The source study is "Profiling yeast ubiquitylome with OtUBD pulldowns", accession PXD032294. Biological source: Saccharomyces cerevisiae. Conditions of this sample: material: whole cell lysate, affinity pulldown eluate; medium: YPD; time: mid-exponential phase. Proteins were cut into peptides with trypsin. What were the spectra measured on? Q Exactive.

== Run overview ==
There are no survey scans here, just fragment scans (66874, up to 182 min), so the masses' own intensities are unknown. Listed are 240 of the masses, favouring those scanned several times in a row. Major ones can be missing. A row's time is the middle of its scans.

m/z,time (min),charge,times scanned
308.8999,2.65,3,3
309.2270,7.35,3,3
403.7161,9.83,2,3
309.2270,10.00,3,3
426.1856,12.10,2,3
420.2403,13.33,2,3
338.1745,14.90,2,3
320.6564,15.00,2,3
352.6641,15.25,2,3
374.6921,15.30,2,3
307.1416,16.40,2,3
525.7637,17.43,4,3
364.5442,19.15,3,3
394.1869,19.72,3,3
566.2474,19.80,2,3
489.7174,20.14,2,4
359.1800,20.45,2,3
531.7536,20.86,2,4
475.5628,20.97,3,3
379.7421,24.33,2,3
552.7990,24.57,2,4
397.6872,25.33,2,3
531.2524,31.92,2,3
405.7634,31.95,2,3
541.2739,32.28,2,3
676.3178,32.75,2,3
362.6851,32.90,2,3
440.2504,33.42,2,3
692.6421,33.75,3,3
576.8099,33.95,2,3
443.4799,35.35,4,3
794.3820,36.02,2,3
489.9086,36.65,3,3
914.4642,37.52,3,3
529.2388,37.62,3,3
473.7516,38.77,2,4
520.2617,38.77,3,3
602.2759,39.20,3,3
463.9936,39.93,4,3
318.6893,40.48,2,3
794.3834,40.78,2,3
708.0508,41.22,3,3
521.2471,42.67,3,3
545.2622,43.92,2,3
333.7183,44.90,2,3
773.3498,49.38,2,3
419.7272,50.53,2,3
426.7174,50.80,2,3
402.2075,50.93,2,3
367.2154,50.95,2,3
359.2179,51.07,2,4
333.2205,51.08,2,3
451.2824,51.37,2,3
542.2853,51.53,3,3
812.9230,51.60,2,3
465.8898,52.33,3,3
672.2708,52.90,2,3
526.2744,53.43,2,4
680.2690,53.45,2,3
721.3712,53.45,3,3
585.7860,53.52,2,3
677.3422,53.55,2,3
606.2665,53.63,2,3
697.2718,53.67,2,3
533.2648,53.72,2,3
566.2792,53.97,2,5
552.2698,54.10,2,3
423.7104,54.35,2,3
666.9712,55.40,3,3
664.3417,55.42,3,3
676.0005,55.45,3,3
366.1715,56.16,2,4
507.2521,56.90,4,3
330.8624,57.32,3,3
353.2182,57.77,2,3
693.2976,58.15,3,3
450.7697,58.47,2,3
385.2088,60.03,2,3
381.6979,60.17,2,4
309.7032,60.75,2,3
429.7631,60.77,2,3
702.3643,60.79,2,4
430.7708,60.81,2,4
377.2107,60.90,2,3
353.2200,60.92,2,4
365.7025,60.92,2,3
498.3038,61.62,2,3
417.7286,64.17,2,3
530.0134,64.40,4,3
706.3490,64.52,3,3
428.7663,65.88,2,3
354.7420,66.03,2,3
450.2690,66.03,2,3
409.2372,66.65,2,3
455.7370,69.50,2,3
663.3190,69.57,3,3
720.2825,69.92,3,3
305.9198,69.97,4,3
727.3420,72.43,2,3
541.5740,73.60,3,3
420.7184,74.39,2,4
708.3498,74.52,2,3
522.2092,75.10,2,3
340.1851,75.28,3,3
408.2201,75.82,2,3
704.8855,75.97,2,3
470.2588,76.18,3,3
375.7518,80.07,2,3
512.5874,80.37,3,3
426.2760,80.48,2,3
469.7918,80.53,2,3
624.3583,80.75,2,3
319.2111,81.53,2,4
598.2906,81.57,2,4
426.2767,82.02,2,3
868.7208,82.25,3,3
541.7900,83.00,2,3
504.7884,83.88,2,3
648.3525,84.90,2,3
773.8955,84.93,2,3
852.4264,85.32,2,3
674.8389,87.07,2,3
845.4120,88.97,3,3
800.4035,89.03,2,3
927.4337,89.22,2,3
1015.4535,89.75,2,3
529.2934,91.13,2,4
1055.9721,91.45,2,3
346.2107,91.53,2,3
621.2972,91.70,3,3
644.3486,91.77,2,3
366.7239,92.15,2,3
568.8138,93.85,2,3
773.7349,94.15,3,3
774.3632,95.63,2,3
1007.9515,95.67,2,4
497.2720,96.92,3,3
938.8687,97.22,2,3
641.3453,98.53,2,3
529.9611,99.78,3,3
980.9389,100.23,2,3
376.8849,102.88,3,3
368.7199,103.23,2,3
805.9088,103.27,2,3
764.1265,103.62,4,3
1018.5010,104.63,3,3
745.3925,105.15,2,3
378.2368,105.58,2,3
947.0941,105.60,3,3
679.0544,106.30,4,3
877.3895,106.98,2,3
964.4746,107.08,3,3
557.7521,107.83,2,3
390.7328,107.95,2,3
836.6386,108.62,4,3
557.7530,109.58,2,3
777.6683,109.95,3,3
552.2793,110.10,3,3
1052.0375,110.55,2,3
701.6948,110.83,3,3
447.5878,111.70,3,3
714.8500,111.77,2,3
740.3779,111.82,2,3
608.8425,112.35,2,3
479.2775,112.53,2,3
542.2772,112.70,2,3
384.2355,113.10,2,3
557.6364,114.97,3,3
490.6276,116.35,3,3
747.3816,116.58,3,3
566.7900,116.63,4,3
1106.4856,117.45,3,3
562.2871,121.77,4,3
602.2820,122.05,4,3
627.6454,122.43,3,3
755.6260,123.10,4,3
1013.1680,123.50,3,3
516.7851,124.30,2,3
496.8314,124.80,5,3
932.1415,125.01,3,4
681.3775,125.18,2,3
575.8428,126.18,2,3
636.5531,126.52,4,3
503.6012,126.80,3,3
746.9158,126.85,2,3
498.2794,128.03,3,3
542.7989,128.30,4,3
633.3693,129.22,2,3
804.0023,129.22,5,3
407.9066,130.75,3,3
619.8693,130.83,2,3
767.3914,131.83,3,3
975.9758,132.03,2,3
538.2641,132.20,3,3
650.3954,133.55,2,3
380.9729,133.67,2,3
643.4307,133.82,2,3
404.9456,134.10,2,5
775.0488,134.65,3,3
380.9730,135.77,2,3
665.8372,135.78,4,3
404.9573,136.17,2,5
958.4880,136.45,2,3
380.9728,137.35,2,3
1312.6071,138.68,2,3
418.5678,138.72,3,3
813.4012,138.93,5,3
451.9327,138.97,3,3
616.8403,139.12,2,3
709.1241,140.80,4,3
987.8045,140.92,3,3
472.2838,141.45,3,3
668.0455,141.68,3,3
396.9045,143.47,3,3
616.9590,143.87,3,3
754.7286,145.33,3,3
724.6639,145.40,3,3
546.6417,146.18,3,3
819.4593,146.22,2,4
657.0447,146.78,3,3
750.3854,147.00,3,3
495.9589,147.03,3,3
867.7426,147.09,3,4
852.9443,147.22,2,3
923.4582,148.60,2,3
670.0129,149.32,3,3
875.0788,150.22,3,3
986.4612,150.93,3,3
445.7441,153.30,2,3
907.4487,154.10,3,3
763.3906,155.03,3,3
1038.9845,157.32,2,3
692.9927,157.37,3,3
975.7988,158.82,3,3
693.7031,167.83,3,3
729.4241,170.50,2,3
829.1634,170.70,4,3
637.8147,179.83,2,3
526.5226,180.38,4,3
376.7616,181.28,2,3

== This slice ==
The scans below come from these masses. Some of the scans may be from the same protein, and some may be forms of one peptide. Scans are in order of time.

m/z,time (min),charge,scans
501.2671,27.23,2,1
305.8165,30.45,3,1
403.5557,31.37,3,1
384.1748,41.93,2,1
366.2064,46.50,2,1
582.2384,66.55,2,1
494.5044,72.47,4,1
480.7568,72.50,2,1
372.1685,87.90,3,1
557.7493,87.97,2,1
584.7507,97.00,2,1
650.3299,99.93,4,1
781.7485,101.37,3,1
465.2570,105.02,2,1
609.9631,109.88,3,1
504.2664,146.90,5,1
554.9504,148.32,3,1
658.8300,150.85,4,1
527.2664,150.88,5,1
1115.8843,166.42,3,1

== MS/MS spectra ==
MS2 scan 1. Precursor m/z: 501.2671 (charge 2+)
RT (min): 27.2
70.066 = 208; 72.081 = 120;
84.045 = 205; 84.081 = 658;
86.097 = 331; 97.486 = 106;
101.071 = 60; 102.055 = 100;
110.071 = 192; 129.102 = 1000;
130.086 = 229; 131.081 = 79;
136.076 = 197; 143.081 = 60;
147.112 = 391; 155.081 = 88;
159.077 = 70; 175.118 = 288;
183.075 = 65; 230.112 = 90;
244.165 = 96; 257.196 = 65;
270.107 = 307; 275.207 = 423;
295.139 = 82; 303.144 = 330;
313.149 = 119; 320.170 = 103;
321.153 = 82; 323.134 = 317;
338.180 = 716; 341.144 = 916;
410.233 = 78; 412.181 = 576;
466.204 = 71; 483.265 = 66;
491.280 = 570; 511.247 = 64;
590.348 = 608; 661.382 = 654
Sequences that fit:
* (pyro)-QASAAVSEKK, 0.99
Protein: Protein ZEO1 (ZEO1, Q08245)
Labelled peaks: 72.081 imm. V, 84.045 a1, 84.081 imm. K-17, 101.071 imm. Q, 102.055 imm. E, 129.102 y1-18, 130.086 y1-17, 131.081 int. AS-28, 143.081 int. AA, 147.112 y1, 155.081 a2, 159.077 int. AS, 183.075 b2, 230.112 int. ASA, 257.196 y2-18, 270.107 b3, 275.207 y2, 313.149 a4, 323.134 b4-18, 341.144 b4, 410.233 y8^2, 412.181 b5, 491.280 y4, 511.247 b6, 590.348 y5, 661.382 y6

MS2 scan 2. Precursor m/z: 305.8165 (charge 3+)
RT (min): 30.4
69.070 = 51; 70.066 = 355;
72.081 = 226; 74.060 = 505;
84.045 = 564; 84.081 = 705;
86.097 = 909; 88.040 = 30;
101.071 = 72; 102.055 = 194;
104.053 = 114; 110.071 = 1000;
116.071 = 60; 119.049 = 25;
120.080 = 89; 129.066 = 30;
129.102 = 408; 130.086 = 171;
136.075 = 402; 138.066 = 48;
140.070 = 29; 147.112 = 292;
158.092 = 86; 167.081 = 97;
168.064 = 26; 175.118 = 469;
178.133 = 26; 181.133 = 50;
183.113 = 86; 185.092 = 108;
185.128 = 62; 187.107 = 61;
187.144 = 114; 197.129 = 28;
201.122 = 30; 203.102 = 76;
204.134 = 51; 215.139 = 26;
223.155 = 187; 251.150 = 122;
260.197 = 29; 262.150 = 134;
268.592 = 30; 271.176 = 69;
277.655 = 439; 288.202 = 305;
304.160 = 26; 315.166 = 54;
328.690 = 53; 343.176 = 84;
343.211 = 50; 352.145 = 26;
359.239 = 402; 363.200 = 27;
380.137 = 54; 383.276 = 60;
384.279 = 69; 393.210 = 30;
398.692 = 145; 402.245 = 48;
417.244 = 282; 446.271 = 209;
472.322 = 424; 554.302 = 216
Sequences that fit:
* TEMHELR, 0.99
Protein: UBX domain-containing protein 2 (UBX2, Q04228)
Labelled peaks: 74.060 a1, 84.045 imm. E-18, 86.097 imm. L/I, 102.055 imm. E, 104.053 imm. M, 110.071 imm. H, 158.092 y1-17, 175.118 y1, 203.102 a2, 271.176 y2-17, 277.655 y4^2, 288.202 y2, 343.176 y5^2, 398.692 y6-18^2, 417.244 y3, 554.302 y4

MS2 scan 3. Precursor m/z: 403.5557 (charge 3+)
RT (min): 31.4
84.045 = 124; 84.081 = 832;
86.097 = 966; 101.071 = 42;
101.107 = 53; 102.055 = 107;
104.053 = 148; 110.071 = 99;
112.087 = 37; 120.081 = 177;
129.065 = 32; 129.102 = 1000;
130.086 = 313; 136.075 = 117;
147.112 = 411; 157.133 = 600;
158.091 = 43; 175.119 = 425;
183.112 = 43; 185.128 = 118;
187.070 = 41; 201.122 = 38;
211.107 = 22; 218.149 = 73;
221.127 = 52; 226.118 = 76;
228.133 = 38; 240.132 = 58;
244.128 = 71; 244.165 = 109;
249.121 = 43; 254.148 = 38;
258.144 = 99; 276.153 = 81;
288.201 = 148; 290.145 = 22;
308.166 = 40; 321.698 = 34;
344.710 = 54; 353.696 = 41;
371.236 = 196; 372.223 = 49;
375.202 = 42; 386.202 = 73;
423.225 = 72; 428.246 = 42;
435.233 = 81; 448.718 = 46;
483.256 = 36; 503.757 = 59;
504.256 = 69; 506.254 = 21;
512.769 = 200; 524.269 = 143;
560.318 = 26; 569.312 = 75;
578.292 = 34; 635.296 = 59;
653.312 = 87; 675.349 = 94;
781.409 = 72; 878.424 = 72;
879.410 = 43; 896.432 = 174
Sequences that fit:
* ALKDKETFEK, 0.99
Protein: Probable electron transfer flavoprotein subunit alpha, mitochondrial (AIM45, Q12480)
Labelled peaks: 84.045 imm. E-18, 84.081 imm. K-17, 86.097 imm. L/I, 101.107 imm. K, 102.055 imm. E, 120.081 imm. F, 129.102 y1-18, 130.086 y1-17, 147.112 y1, 157.133 a2, 185.128 b2, 221.127 int. TF-28, 244.128 int. KD, 249.121 int. TF, 258.144 y2-18, 276.153 y2, 372.223 int. KDK, 423.225 y3, 428.246 b4, 448.718 y7^2, 503.757 y8-18^2, 504.256 y8-17^2, 506.254 y4-18, 512.769 y8^2, 524.269 y4, 569.312 y9^2, 635.296 y5-18, 653.312 y5, 781.409 y6, 878.424 y7-18, 879.410 y7-17, 896.432 y7

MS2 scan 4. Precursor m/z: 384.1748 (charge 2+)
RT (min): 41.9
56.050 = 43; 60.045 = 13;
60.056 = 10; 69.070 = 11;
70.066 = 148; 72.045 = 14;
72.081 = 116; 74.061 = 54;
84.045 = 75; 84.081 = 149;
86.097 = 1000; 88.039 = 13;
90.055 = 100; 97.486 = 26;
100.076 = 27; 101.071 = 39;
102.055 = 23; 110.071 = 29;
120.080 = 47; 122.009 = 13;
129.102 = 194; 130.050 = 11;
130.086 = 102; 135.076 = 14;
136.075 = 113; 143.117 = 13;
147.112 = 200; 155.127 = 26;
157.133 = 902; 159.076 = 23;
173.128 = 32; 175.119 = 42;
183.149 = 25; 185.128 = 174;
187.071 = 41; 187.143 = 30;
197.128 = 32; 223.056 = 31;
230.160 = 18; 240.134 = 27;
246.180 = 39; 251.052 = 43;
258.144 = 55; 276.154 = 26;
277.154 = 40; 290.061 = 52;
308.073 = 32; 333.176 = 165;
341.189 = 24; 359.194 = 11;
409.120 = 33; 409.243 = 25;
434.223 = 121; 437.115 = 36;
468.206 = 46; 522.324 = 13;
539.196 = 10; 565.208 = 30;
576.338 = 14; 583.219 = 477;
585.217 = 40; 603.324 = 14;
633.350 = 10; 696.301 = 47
Sequences that fit:
* ALC(mmts)TGEK, 0.99
Protein: Peptidyl-prolyl cis-trans isomerase (CPR1, P14832) (or a close relative)
Labelled peaks: 74.061 imm. T, 84.045 imm. E-18, 84.081 imm. K-17, 86.097 imm. L/I, 102.055 imm. E, 129.102 y1-18, 130.086 y1-17, 147.112 y1, 157.133 a2, 159.076 int. TG, 185.128 b2, 187.071 int. GE, 223.056 int. C(mmts)T-28, 251.052 int. C(mmts)T, 258.144 y2-18, 276.154 y2, 290.061 int. C(mmts)TG-18, 308.073 int. C(mmts)TG, 333.176 y3, 434.223 y4, 437.115 int. C(mmts)TGE, 565.208 y5-18, 583.219 y5, 696.301 y6

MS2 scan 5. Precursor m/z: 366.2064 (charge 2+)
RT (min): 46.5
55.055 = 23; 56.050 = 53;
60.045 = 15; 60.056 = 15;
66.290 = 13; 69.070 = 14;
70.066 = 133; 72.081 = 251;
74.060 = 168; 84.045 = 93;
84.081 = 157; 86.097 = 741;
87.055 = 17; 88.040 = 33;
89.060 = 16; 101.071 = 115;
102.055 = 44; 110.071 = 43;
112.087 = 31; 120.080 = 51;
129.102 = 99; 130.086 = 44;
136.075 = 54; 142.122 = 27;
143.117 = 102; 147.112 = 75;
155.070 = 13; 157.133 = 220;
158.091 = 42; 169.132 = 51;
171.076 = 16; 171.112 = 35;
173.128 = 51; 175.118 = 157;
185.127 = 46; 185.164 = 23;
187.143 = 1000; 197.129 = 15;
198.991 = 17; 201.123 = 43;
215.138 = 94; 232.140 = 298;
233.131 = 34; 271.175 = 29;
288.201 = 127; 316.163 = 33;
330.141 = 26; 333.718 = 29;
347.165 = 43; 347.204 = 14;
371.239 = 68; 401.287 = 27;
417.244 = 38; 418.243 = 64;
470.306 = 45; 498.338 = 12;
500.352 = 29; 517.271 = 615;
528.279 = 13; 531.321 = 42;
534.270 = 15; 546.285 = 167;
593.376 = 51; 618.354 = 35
Sequences that fit:
* TIGLN(deam)GR, 0.95
Protein: UBX domain-containing protein 2 (UBX2, Q04228)
Labelled peaks: 74.060 a1, 86.097 imm. L/I, 112.087 imm. R-17, 143.117 int. IG-28, 158.091 y1-17, 171.112 int. IG, 175.118 y1, 187.143 a2, 197.129 b2-18, 215.138 b2, 232.140 y2, 330.141 y3-17, 347.165 y3, 517.271 y5

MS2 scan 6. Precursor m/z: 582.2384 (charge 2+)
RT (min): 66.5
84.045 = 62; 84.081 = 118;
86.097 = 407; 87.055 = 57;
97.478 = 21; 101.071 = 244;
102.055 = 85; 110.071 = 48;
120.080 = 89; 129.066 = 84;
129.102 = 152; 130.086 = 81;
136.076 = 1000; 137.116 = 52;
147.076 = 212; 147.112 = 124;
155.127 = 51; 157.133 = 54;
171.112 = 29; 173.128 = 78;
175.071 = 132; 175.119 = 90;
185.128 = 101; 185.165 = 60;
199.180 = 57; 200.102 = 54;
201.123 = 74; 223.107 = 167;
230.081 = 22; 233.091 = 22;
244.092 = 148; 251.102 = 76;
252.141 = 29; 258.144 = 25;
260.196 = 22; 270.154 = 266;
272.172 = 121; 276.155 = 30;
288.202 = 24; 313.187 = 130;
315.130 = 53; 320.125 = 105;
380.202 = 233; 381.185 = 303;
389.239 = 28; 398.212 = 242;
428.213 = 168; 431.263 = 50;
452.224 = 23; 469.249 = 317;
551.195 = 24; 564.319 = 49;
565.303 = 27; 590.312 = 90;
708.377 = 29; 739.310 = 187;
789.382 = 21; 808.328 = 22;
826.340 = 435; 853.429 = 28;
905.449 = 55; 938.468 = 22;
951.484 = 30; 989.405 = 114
Sequences that fit:
* SSYSC(mmts)SNLEK, 0.99
Protein: Probable electron transfer flavoprotein subunit alpha, mitochondrial (AIM45, Q12480)
Labelled peaks: 84.045 imm. E-18, 84.081 imm. K-17, 86.097 imm. L/I, 87.055 imm. N, 102.055 imm. E, 129.102 y1-18, 130.086 y1-17, 136.076 imm. Y, 147.076 a2, 147.112 y1, 175.071 b2, 223.107 int. SY-28, 233.091 int. SY-18, 251.102 int. SY, 258.144 y2-18, 276.155 y2, 320.125 b3-18, 389.239 y3, 590.312 y5, 739.310 y6, 808.328 y7-18, 826.340 y7, 989.405 y8

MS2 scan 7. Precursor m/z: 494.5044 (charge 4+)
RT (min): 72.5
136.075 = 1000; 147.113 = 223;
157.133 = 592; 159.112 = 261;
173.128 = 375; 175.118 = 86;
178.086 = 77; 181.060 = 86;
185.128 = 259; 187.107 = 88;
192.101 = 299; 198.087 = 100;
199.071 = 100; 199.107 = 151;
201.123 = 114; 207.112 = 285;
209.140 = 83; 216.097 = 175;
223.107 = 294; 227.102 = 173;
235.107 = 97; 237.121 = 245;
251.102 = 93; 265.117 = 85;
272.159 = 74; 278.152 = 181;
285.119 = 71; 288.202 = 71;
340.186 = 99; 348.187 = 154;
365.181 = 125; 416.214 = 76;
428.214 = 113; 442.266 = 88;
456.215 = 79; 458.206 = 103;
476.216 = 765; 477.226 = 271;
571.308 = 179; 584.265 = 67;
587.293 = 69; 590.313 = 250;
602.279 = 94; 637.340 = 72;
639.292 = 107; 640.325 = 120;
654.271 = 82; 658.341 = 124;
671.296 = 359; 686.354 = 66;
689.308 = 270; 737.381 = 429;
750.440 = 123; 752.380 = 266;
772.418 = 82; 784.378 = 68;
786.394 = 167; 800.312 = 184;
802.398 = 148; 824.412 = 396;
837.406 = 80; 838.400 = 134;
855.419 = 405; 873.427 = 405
Sequences that fit:
* YTPELVVNKTEM(ox)HELR, 0.90
Protein: UBX domain-containing protein 2 (UBX2, Q04228)
Labelled peaks: 136.075 imm. Y, 175.118 y1, 237.121 a2, 265.117 b2, 288.202 y2, 637.340 y5-64, 686.354 y11^2
Looks chimeric with: YSFLEGGSK (2+, m/z 494.24): 147.113 y1, 251.102 b2, 348.187 y4, 477.226 y5, 590.313 y6, 737.381 y7, 824.412 y8

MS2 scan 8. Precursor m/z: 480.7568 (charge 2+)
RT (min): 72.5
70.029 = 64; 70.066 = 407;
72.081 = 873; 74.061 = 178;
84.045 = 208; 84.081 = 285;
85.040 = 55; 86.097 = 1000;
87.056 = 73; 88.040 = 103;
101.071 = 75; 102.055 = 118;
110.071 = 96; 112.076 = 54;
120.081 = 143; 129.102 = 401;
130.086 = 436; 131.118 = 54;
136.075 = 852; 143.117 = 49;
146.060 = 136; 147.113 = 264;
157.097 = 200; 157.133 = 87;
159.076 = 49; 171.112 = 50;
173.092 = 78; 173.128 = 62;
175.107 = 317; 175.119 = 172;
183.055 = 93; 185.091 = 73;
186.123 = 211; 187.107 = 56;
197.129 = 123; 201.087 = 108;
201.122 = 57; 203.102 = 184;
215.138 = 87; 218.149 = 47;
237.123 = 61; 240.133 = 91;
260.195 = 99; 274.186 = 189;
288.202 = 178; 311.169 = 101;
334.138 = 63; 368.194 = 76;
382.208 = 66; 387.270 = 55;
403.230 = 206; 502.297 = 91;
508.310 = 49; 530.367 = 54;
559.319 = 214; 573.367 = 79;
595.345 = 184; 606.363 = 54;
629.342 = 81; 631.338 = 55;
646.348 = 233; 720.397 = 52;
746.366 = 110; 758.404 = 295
Sequences that fit:
* TTYSTFIK, 0.99
Protein: Nucleolar complex protein 2 (NOC2, P39744)
Labelled peaks: 74.061 a1, 84.081 imm. K-17, 86.097 imm. L/I, 120.081 imm. F, 129.102 y1-18, 130.086 y1-17, 136.075 imm. Y, 147.113 y1, 175.107 a2, 185.091 b2-18, 203.102 b2, 260.195 y2, 508.310 y4, 595.345 y5, 758.404 y6

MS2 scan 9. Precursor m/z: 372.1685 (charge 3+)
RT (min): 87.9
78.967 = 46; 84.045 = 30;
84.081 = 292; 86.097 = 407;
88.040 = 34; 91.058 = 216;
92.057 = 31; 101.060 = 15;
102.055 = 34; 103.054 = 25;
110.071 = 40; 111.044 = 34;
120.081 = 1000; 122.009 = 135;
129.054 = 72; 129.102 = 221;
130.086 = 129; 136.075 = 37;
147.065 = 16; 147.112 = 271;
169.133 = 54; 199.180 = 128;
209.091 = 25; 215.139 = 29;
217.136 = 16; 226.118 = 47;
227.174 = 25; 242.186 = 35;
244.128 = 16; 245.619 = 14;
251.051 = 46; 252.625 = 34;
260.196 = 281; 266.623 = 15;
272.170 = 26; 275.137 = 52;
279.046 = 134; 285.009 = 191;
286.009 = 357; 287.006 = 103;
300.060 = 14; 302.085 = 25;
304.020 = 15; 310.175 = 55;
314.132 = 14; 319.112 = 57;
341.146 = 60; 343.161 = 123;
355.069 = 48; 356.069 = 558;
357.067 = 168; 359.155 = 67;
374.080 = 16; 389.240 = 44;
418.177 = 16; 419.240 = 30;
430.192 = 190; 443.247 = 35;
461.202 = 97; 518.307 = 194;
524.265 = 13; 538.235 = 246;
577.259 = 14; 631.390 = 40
Sequences that fit:
* DKDAFC(mmts)ELK, 0.99
Protein: UBX domain-containing protein 2 (UBX2, Q04228)
Labelled peaks: 84.045 imm. E-18, 84.081 imm. K-17, 86.097 imm. L/I, 88.040 a1, 102.055 imm. E, 120.081 imm. F, 129.102 y1-18, 130.086 y1-17, 147.112 y1, 226.118 b2-18, 242.186 y2-18, 244.128 b2, 251.051 int. C(mmts)E-28, 260.196 y2, 279.046 int. C(mmts)E, 341.146 b3-18, 359.155 b3, 389.240 y3, 430.192 b4, 538.235 y4, 577.259 b5

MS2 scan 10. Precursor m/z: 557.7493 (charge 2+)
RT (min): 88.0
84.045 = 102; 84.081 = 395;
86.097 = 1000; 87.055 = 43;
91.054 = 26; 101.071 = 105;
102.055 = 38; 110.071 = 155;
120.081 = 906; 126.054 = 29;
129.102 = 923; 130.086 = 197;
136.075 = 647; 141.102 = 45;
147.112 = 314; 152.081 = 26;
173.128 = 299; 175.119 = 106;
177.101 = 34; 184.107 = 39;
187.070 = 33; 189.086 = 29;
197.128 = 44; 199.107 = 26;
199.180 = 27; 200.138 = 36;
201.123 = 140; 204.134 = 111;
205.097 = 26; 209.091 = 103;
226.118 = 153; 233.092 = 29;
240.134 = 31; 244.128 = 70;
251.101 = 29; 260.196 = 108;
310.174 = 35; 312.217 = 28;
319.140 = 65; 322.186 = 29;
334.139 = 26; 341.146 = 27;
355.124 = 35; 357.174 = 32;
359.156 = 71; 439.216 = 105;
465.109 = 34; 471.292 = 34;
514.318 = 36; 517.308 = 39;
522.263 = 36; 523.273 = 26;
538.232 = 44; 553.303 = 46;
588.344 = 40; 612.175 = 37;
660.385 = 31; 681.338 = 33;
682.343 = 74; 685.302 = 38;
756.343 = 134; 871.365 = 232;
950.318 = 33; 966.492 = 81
Same neutral mass as scan 9, in a different charge state and at about the same time. Shared peaks include that scan's b2, b3, y1, y2 and y4.
Sequences that fit:
* DKDAFC(mmts)ELK, 0.99
Protein: UBX domain-containing protein 2 (UBX2, Q04228)
Labelled peaks: 84.045 imm. E-18, 84.081 imm. K-17, 86.097 imm. L/I, 102.055 imm. E, 120.081 imm. F, 129.102 y1-18, 130.086 y1-17, 147.112 y1, 187.070 int. DA, 226.118 b2-18, 244.128 b2, 260.196 y2, 334.139 int. DAF, 341.146 b3-18, 359.156 b3, 538.232 y4, 685.302 y5, 756.343 y6, 871.365 y7

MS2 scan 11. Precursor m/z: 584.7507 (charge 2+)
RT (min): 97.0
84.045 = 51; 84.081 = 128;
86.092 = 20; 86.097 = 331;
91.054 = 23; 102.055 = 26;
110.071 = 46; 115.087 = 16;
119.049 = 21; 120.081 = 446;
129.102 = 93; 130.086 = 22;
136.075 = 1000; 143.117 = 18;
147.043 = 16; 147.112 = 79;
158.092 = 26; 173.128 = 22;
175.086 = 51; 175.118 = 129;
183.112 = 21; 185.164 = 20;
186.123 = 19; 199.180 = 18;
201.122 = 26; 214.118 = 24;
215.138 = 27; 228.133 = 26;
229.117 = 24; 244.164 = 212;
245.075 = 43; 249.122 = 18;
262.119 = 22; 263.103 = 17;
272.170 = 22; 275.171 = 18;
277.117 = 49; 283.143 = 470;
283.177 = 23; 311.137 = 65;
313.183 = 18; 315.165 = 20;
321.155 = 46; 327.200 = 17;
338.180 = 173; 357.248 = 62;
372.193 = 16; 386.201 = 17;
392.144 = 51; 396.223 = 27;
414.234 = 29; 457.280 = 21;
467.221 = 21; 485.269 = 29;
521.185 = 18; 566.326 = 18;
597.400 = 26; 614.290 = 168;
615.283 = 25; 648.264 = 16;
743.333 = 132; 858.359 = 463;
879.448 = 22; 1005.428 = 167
Sequences that fit:
* YFDEFEYR, 0.99
Protein: Vitamin H transporter (VHT1, P53241)
Labelled peaks: 84.045 imm. E-18, 102.055 imm. E, 120.081 imm. F, 136.075 imm. Y, 158.092 y1-17, 175.118 y1, 245.075 int. DE, 249.122 int. EF-28, 263.103 int. FD, 277.117 int. EF, 283.143 a2, 311.137 b2, 321.155 y2-17, 338.180 y2, 392.144 int. FDE, 467.221 y3, 521.185 int. DEFE, 614.290 y4, 743.333 y5, 858.359 y6, 1005.428 y7

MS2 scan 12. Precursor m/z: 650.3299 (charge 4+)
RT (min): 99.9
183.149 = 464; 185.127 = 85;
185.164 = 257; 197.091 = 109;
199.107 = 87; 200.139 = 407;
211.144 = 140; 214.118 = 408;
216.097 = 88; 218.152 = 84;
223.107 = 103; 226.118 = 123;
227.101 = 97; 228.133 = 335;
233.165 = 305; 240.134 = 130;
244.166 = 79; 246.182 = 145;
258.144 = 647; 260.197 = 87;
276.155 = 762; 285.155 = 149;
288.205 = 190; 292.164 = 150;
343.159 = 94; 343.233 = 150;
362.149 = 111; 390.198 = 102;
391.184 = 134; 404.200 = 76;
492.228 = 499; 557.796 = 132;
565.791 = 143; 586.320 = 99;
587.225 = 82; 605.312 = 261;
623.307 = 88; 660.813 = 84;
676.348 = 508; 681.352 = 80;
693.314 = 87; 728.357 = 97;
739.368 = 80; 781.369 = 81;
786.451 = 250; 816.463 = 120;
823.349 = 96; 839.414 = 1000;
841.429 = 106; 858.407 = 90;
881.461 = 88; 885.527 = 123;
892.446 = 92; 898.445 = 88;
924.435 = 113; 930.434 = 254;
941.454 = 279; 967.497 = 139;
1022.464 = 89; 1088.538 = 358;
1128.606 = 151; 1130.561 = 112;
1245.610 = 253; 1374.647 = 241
Sequences that fit:
* VAVNLNKEENIEDYKYAITDEK, 0.99
Protein: Nucleolar complex protein 2 (NOC2, P39744)
Labelled peaks: 185.127 int. AI, 200.139 int. NL-28, 214.118 int. VN, 228.133 int. NL, 258.144 y2-18, 276.155 y2, 285.155 int. AVN, 292.164 int. YK, 391.184 y3, 492.228 y4, 565.791 y9^2, 605.312 y5, 623.307 y10^2, 676.348 y6, 839.414 y7, 930.434 y15^2, 967.497 y8, 1130.561 y9, 1245.610 y10, 1374.647 y11

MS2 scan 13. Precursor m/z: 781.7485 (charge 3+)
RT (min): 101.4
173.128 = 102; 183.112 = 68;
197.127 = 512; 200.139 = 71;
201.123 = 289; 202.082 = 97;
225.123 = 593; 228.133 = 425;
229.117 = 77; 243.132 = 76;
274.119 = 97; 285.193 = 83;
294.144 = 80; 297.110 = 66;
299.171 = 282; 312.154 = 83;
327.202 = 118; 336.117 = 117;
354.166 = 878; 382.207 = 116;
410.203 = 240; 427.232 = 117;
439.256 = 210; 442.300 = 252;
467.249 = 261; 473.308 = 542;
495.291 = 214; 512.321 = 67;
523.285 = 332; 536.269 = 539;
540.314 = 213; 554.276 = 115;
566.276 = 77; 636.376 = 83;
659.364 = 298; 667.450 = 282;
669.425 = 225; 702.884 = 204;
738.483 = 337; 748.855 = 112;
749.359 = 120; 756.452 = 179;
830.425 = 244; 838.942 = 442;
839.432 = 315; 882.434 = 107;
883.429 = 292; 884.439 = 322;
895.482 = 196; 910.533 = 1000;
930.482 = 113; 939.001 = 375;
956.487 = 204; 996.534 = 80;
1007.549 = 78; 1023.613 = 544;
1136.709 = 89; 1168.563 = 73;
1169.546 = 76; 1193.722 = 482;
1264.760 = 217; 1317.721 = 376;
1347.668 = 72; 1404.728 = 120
Sequences that fit:
* (pyro)-QLELSINSASPNVNHSPVPTKK, 0.99
Protein: Cell division control protein 3 (CDC3, P32457)
Labelled peaks: 173.128 int. LS-28, 183.112 int. LS-18, 197.127 a2, 200.139 int. IN-28, 201.123 int. LS, 202.082 int. NS, 225.123 b2, 228.133 int. IN, 243.132 int. LE, 327.202 int. PTK, 354.166 b3, 439.256 a4, 467.249 b4, 473.308 y4, 536.269 b5-18, 554.276 b5, 659.364 y12^2, 669.425 y6, 702.884 y13^2, 756.452 y7, 830.425 y16-17^2, 838.942 y16^2, 895.482 y17^2, 930.482 y18-17^2, 939.001 y18^2, 1007.549 y9, 1317.721 y12

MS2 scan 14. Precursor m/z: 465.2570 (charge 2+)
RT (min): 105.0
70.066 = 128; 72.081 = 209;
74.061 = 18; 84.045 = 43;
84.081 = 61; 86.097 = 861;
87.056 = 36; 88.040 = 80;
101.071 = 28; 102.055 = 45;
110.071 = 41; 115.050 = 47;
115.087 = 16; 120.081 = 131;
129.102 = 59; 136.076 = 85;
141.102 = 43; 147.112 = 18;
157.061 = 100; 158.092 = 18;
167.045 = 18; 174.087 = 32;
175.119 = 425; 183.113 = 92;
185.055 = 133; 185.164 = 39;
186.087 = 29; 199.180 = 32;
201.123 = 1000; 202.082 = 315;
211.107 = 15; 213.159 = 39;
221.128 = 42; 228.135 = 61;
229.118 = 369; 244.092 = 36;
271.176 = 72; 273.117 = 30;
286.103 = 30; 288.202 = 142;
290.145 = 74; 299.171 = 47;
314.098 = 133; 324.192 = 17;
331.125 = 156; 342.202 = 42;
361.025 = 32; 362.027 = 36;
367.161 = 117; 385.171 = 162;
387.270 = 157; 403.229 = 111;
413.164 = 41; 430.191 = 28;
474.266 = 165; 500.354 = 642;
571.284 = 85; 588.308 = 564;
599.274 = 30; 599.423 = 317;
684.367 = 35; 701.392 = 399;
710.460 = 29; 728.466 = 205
Sequences that fit:
* DLLNALDR, 0.99
Protein: Ammonia transport outward protein 3 (ATO3, Q12359)
Labelled peaks: 86.097 imm. L/I, 87.056 imm. N, 88.040 a1, 158.092 y1-17, 175.119 y1, 186.087 int. NA, 201.123 a2, 211.107 b2-18, 228.135 int. LN, 229.118 b2, 273.117 y2-17, 290.145 y2, 299.171 int. LNA, 324.192 b3-18, 342.202 b3, 403.229 y3, 474.266 y4, 571.284 y5-17, 588.308 y5, 684.367 y6-17, 701.392 y6

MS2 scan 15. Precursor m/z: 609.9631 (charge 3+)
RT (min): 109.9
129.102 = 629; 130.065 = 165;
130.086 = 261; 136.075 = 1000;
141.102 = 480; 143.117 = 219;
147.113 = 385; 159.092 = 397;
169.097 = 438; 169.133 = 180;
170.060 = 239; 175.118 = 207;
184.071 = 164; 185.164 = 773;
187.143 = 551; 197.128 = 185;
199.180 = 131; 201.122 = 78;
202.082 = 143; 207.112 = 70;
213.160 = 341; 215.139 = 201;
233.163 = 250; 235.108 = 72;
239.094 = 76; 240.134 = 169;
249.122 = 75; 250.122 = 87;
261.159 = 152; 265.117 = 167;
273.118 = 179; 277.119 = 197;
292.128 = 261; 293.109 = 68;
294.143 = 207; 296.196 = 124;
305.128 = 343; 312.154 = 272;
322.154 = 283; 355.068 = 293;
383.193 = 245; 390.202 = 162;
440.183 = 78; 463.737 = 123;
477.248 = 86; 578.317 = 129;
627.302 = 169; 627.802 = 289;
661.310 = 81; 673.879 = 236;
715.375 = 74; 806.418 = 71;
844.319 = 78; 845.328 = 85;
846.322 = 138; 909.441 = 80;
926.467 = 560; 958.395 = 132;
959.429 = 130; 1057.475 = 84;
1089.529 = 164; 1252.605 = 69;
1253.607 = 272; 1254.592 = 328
Sequences that fit:
* WYEFLYPNHTTQTK, 0.90
Protein: Vitamin H transporter (VHT1, P53241)
Labelled peaks: 129.102 y1-18, 130.086 y1-17, 136.075 imm. Y, 147.113 y1, 159.092 imm. W, 322.154 a2, 390.202 int. EFL, 440.183 int. YEF, 463.737 y8^2, 578.317 y5, 715.375 y6, 909.441 y8-17, 926.467 y8, 1089.529 y9

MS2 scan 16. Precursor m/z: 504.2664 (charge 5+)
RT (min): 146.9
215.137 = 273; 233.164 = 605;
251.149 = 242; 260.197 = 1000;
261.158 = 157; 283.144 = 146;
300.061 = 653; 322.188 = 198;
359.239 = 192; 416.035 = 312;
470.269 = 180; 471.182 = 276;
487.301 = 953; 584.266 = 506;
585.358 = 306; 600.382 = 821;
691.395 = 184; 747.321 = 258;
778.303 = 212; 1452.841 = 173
Sequences that fit:
* IHAC(mmts)LYFIEPTGHYLKPLDLK, 0.90
Protein: Cell division control protein 3 (CDC3, P32457)
Labelled peaks: 251.149 b2, 260.197 y2, 322.188 b3, 471.182 b4, 584.266 b5, 585.358 y5, 691.395 y12^2, 747.321 b6

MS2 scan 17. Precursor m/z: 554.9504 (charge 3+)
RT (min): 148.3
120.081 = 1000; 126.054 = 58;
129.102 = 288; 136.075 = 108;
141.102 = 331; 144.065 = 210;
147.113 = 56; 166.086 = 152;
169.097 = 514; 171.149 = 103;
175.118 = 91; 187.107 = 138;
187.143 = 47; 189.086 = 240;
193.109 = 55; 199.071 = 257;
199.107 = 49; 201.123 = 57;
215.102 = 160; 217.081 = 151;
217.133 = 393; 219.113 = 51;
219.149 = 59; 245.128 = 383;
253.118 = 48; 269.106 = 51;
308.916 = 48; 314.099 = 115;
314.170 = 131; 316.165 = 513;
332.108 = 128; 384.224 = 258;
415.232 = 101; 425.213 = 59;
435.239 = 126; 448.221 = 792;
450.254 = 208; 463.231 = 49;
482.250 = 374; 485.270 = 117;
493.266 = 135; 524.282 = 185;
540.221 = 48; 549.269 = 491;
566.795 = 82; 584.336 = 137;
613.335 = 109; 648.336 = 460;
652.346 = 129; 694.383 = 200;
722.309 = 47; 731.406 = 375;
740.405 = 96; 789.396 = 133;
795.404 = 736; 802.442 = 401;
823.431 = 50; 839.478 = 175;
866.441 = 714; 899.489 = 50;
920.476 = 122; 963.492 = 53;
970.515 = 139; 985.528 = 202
Sequences that fit: unidentified

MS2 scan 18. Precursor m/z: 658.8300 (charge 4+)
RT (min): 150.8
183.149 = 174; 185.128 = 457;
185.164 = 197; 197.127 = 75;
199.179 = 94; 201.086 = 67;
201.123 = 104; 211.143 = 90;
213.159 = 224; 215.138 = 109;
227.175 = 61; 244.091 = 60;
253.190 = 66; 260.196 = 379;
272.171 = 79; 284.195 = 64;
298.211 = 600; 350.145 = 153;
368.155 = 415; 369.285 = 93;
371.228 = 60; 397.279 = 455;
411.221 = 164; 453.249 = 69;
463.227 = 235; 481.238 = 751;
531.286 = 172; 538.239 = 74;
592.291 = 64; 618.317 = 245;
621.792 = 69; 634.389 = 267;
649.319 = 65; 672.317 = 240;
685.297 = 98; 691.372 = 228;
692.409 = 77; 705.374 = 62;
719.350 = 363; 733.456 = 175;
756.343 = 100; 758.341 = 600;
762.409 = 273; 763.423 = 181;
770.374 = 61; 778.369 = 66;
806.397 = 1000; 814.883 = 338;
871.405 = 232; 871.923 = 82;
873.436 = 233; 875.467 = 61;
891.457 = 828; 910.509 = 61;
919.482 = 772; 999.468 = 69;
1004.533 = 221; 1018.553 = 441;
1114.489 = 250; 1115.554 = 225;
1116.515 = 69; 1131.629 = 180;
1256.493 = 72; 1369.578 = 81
Against scan 10, this peptide measures about 1517.81 Da heavier. Shared peaks include that scan's y2, y4, y5 and y6.
Sequences that fit:
* ETHIPLAEILGDTKDKDAFC(mmts)ELK, 0.99
Protein: UBX domain-containing protein 2 (UBX2, Q04228)
Labelled peaks: 183.149 int. IP-28, 185.128 int. LA, 199.179 int. IL-28, 201.086 int. AE, 211.143 int. IP, 227.175 int. IL, 260.196 y2, 284.195 int. ILG, 350.145 b3-18, 368.155 b3, 371.228 y3-18, 411.221 int. PLAE, 463.227 b4-18, 481.238 b4, 538.239 y4, 621.792 y10^2, 672.317 y11^2, 685.297 y5, 691.372 b6, 756.343 y6, 758.341 y13^2, 762.409 b7, 814.883 y14^2, 873.436 b8-18, 891.457 b8, 999.468 y8, 1004.533 b9, 1114.489 y9

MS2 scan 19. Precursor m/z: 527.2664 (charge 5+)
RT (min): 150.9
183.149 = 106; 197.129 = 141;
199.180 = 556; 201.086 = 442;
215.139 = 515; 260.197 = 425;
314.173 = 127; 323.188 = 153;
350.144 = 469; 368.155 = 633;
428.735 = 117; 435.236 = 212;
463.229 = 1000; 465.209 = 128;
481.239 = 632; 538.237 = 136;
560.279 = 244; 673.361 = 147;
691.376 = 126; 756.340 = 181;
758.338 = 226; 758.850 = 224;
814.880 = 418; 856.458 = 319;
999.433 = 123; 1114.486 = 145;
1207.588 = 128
The same neutral mass as scan 18, at another charge and at about the same time. Shared peaks include that scan's b4, b6, y2, y4, y6, y9, y13^2 and y14^2.
Sequences that fit:
* ETHIPLAEILGDTKDKDAFC(mmts)ELK, 0.90
Protein: UBX domain-containing protein 2 (UBX2, Q04228)
Labelled peaks: 201.086 int. AE, 260.197 y2, 314.173 int. LAE, 350.144 b3-18, 368.155 b3, 463.229 b4-18, 481.239 b4, 538.237 y4, 560.279 b5-18, 673.361 b6-18, 691.376 b6, 756.340 y6, 758.338 y13^2, 814.880 y14^2, 1114.486 y9

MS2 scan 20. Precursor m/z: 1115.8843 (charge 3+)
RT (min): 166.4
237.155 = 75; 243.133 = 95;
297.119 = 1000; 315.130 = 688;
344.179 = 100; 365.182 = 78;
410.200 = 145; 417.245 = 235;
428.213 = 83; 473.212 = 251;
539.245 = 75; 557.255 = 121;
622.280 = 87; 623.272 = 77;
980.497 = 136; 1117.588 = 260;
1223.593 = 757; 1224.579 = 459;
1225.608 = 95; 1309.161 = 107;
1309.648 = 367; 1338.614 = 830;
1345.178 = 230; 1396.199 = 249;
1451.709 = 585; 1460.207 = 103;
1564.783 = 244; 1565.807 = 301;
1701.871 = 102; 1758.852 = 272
Sequences that fit:
* EGQLETATATTIEELGHIIN(deam)NELTSFDLER, 0.65
* EGQLETATATTIEELGHIINN(deam)ELTSFDLER, 0.25
These differ only in where the modification sits.
Protein: UBX domain-containing protein 2 (UBX2, Q04228)
Labelled peaks under the best match: 243.133 int. LE, 297.119 b3-18, 315.130 b3, 344.179 int. LET, 410.200 b4-18, 417.245 y3, 428.213 b4, 539.245 b5-18, 557.255 b5, 980.497 y8, 1223.593 y10, 1309.161 y23^2, 1338.614 y11, 1451.709 y12, 1564.783 y13, 1758.852 y15

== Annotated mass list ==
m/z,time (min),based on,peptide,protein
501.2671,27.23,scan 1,(pyro)-QASAAVSEKK,ZEO1
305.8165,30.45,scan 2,TEMHELR,UBX2
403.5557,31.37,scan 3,ALKDKETFEK,AIM45
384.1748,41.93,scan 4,ALC(mmts)TGEK,CPR1 (or a close relative)
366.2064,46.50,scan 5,TIGLN(deam)GR,UBX2
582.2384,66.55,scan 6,SSYSC(mmts)SNLEK,AIM45
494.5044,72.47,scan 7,YTPELVVNKTEM(ox)HELR,UBX2
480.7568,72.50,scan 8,TTYSTFIK,NOC2
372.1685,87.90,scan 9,DKDAFC(mmts)ELK,UBX2
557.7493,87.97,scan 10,DKDAFC(mmts)ELK,UBX2
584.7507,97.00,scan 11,YFDEFEYR,VHT1
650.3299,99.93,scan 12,VAVNLNKEENIEDYKYAITDEK,NOC2
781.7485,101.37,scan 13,(pyro)-QLELSINSASPNVNHSPVPTKK,CDC3
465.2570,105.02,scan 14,DLLNALDR,ATO3
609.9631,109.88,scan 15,WYEFLYPNHTTQTK,VHT1
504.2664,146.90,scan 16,IHAC(mmts)LYFIEPTGHYLKPLDLK,CDC3
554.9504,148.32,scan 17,no label,-
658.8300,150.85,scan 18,ETHIPLAEILGDTKDKDAFC(mmts)ELK,UBX2
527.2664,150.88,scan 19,ETHIPLAEILGDTKDKDAFC(mmts)ELK,UBX2
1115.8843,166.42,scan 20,EGQLETATATTIEELGHIIN(deam)NELTSFDLER (site uncertain),UBX2

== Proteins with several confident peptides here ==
- Scans 2, 5, 7, 9, 10, 18, 19 and 20: 6 peptides of UBX domain-containing protein 2 (UBX2, Q04228). These scans cover residues 114-120, 190-212, 351-366 and 499-528 of its 584 residues.
- Scans 3 and 6: 2 peptides of Probable electron transfer flavoprotein subunit alpha, mitochondrial (AIM45, Q12480). These scans cover residues 73-82 and 233-242 of its 344 residues.
- Scans 8 and 12: 2 peptides of Nucleolar complex protein 2 (NOC2, P39744). These scans cover residues 208-229 and 360-367 of its 710 residues.
- Scans 11 and 15: 2 peptides of Vitamin H transporter (VHT1, P53241). These scans cover residues 85-92 and 103-116 of its 593 residues.
- Scans 13 and 16: 2 peptides of Cell division control protein 3 (CDC3, P32457). These scans cover residues 250-270 and 494-515 of its 520 residues.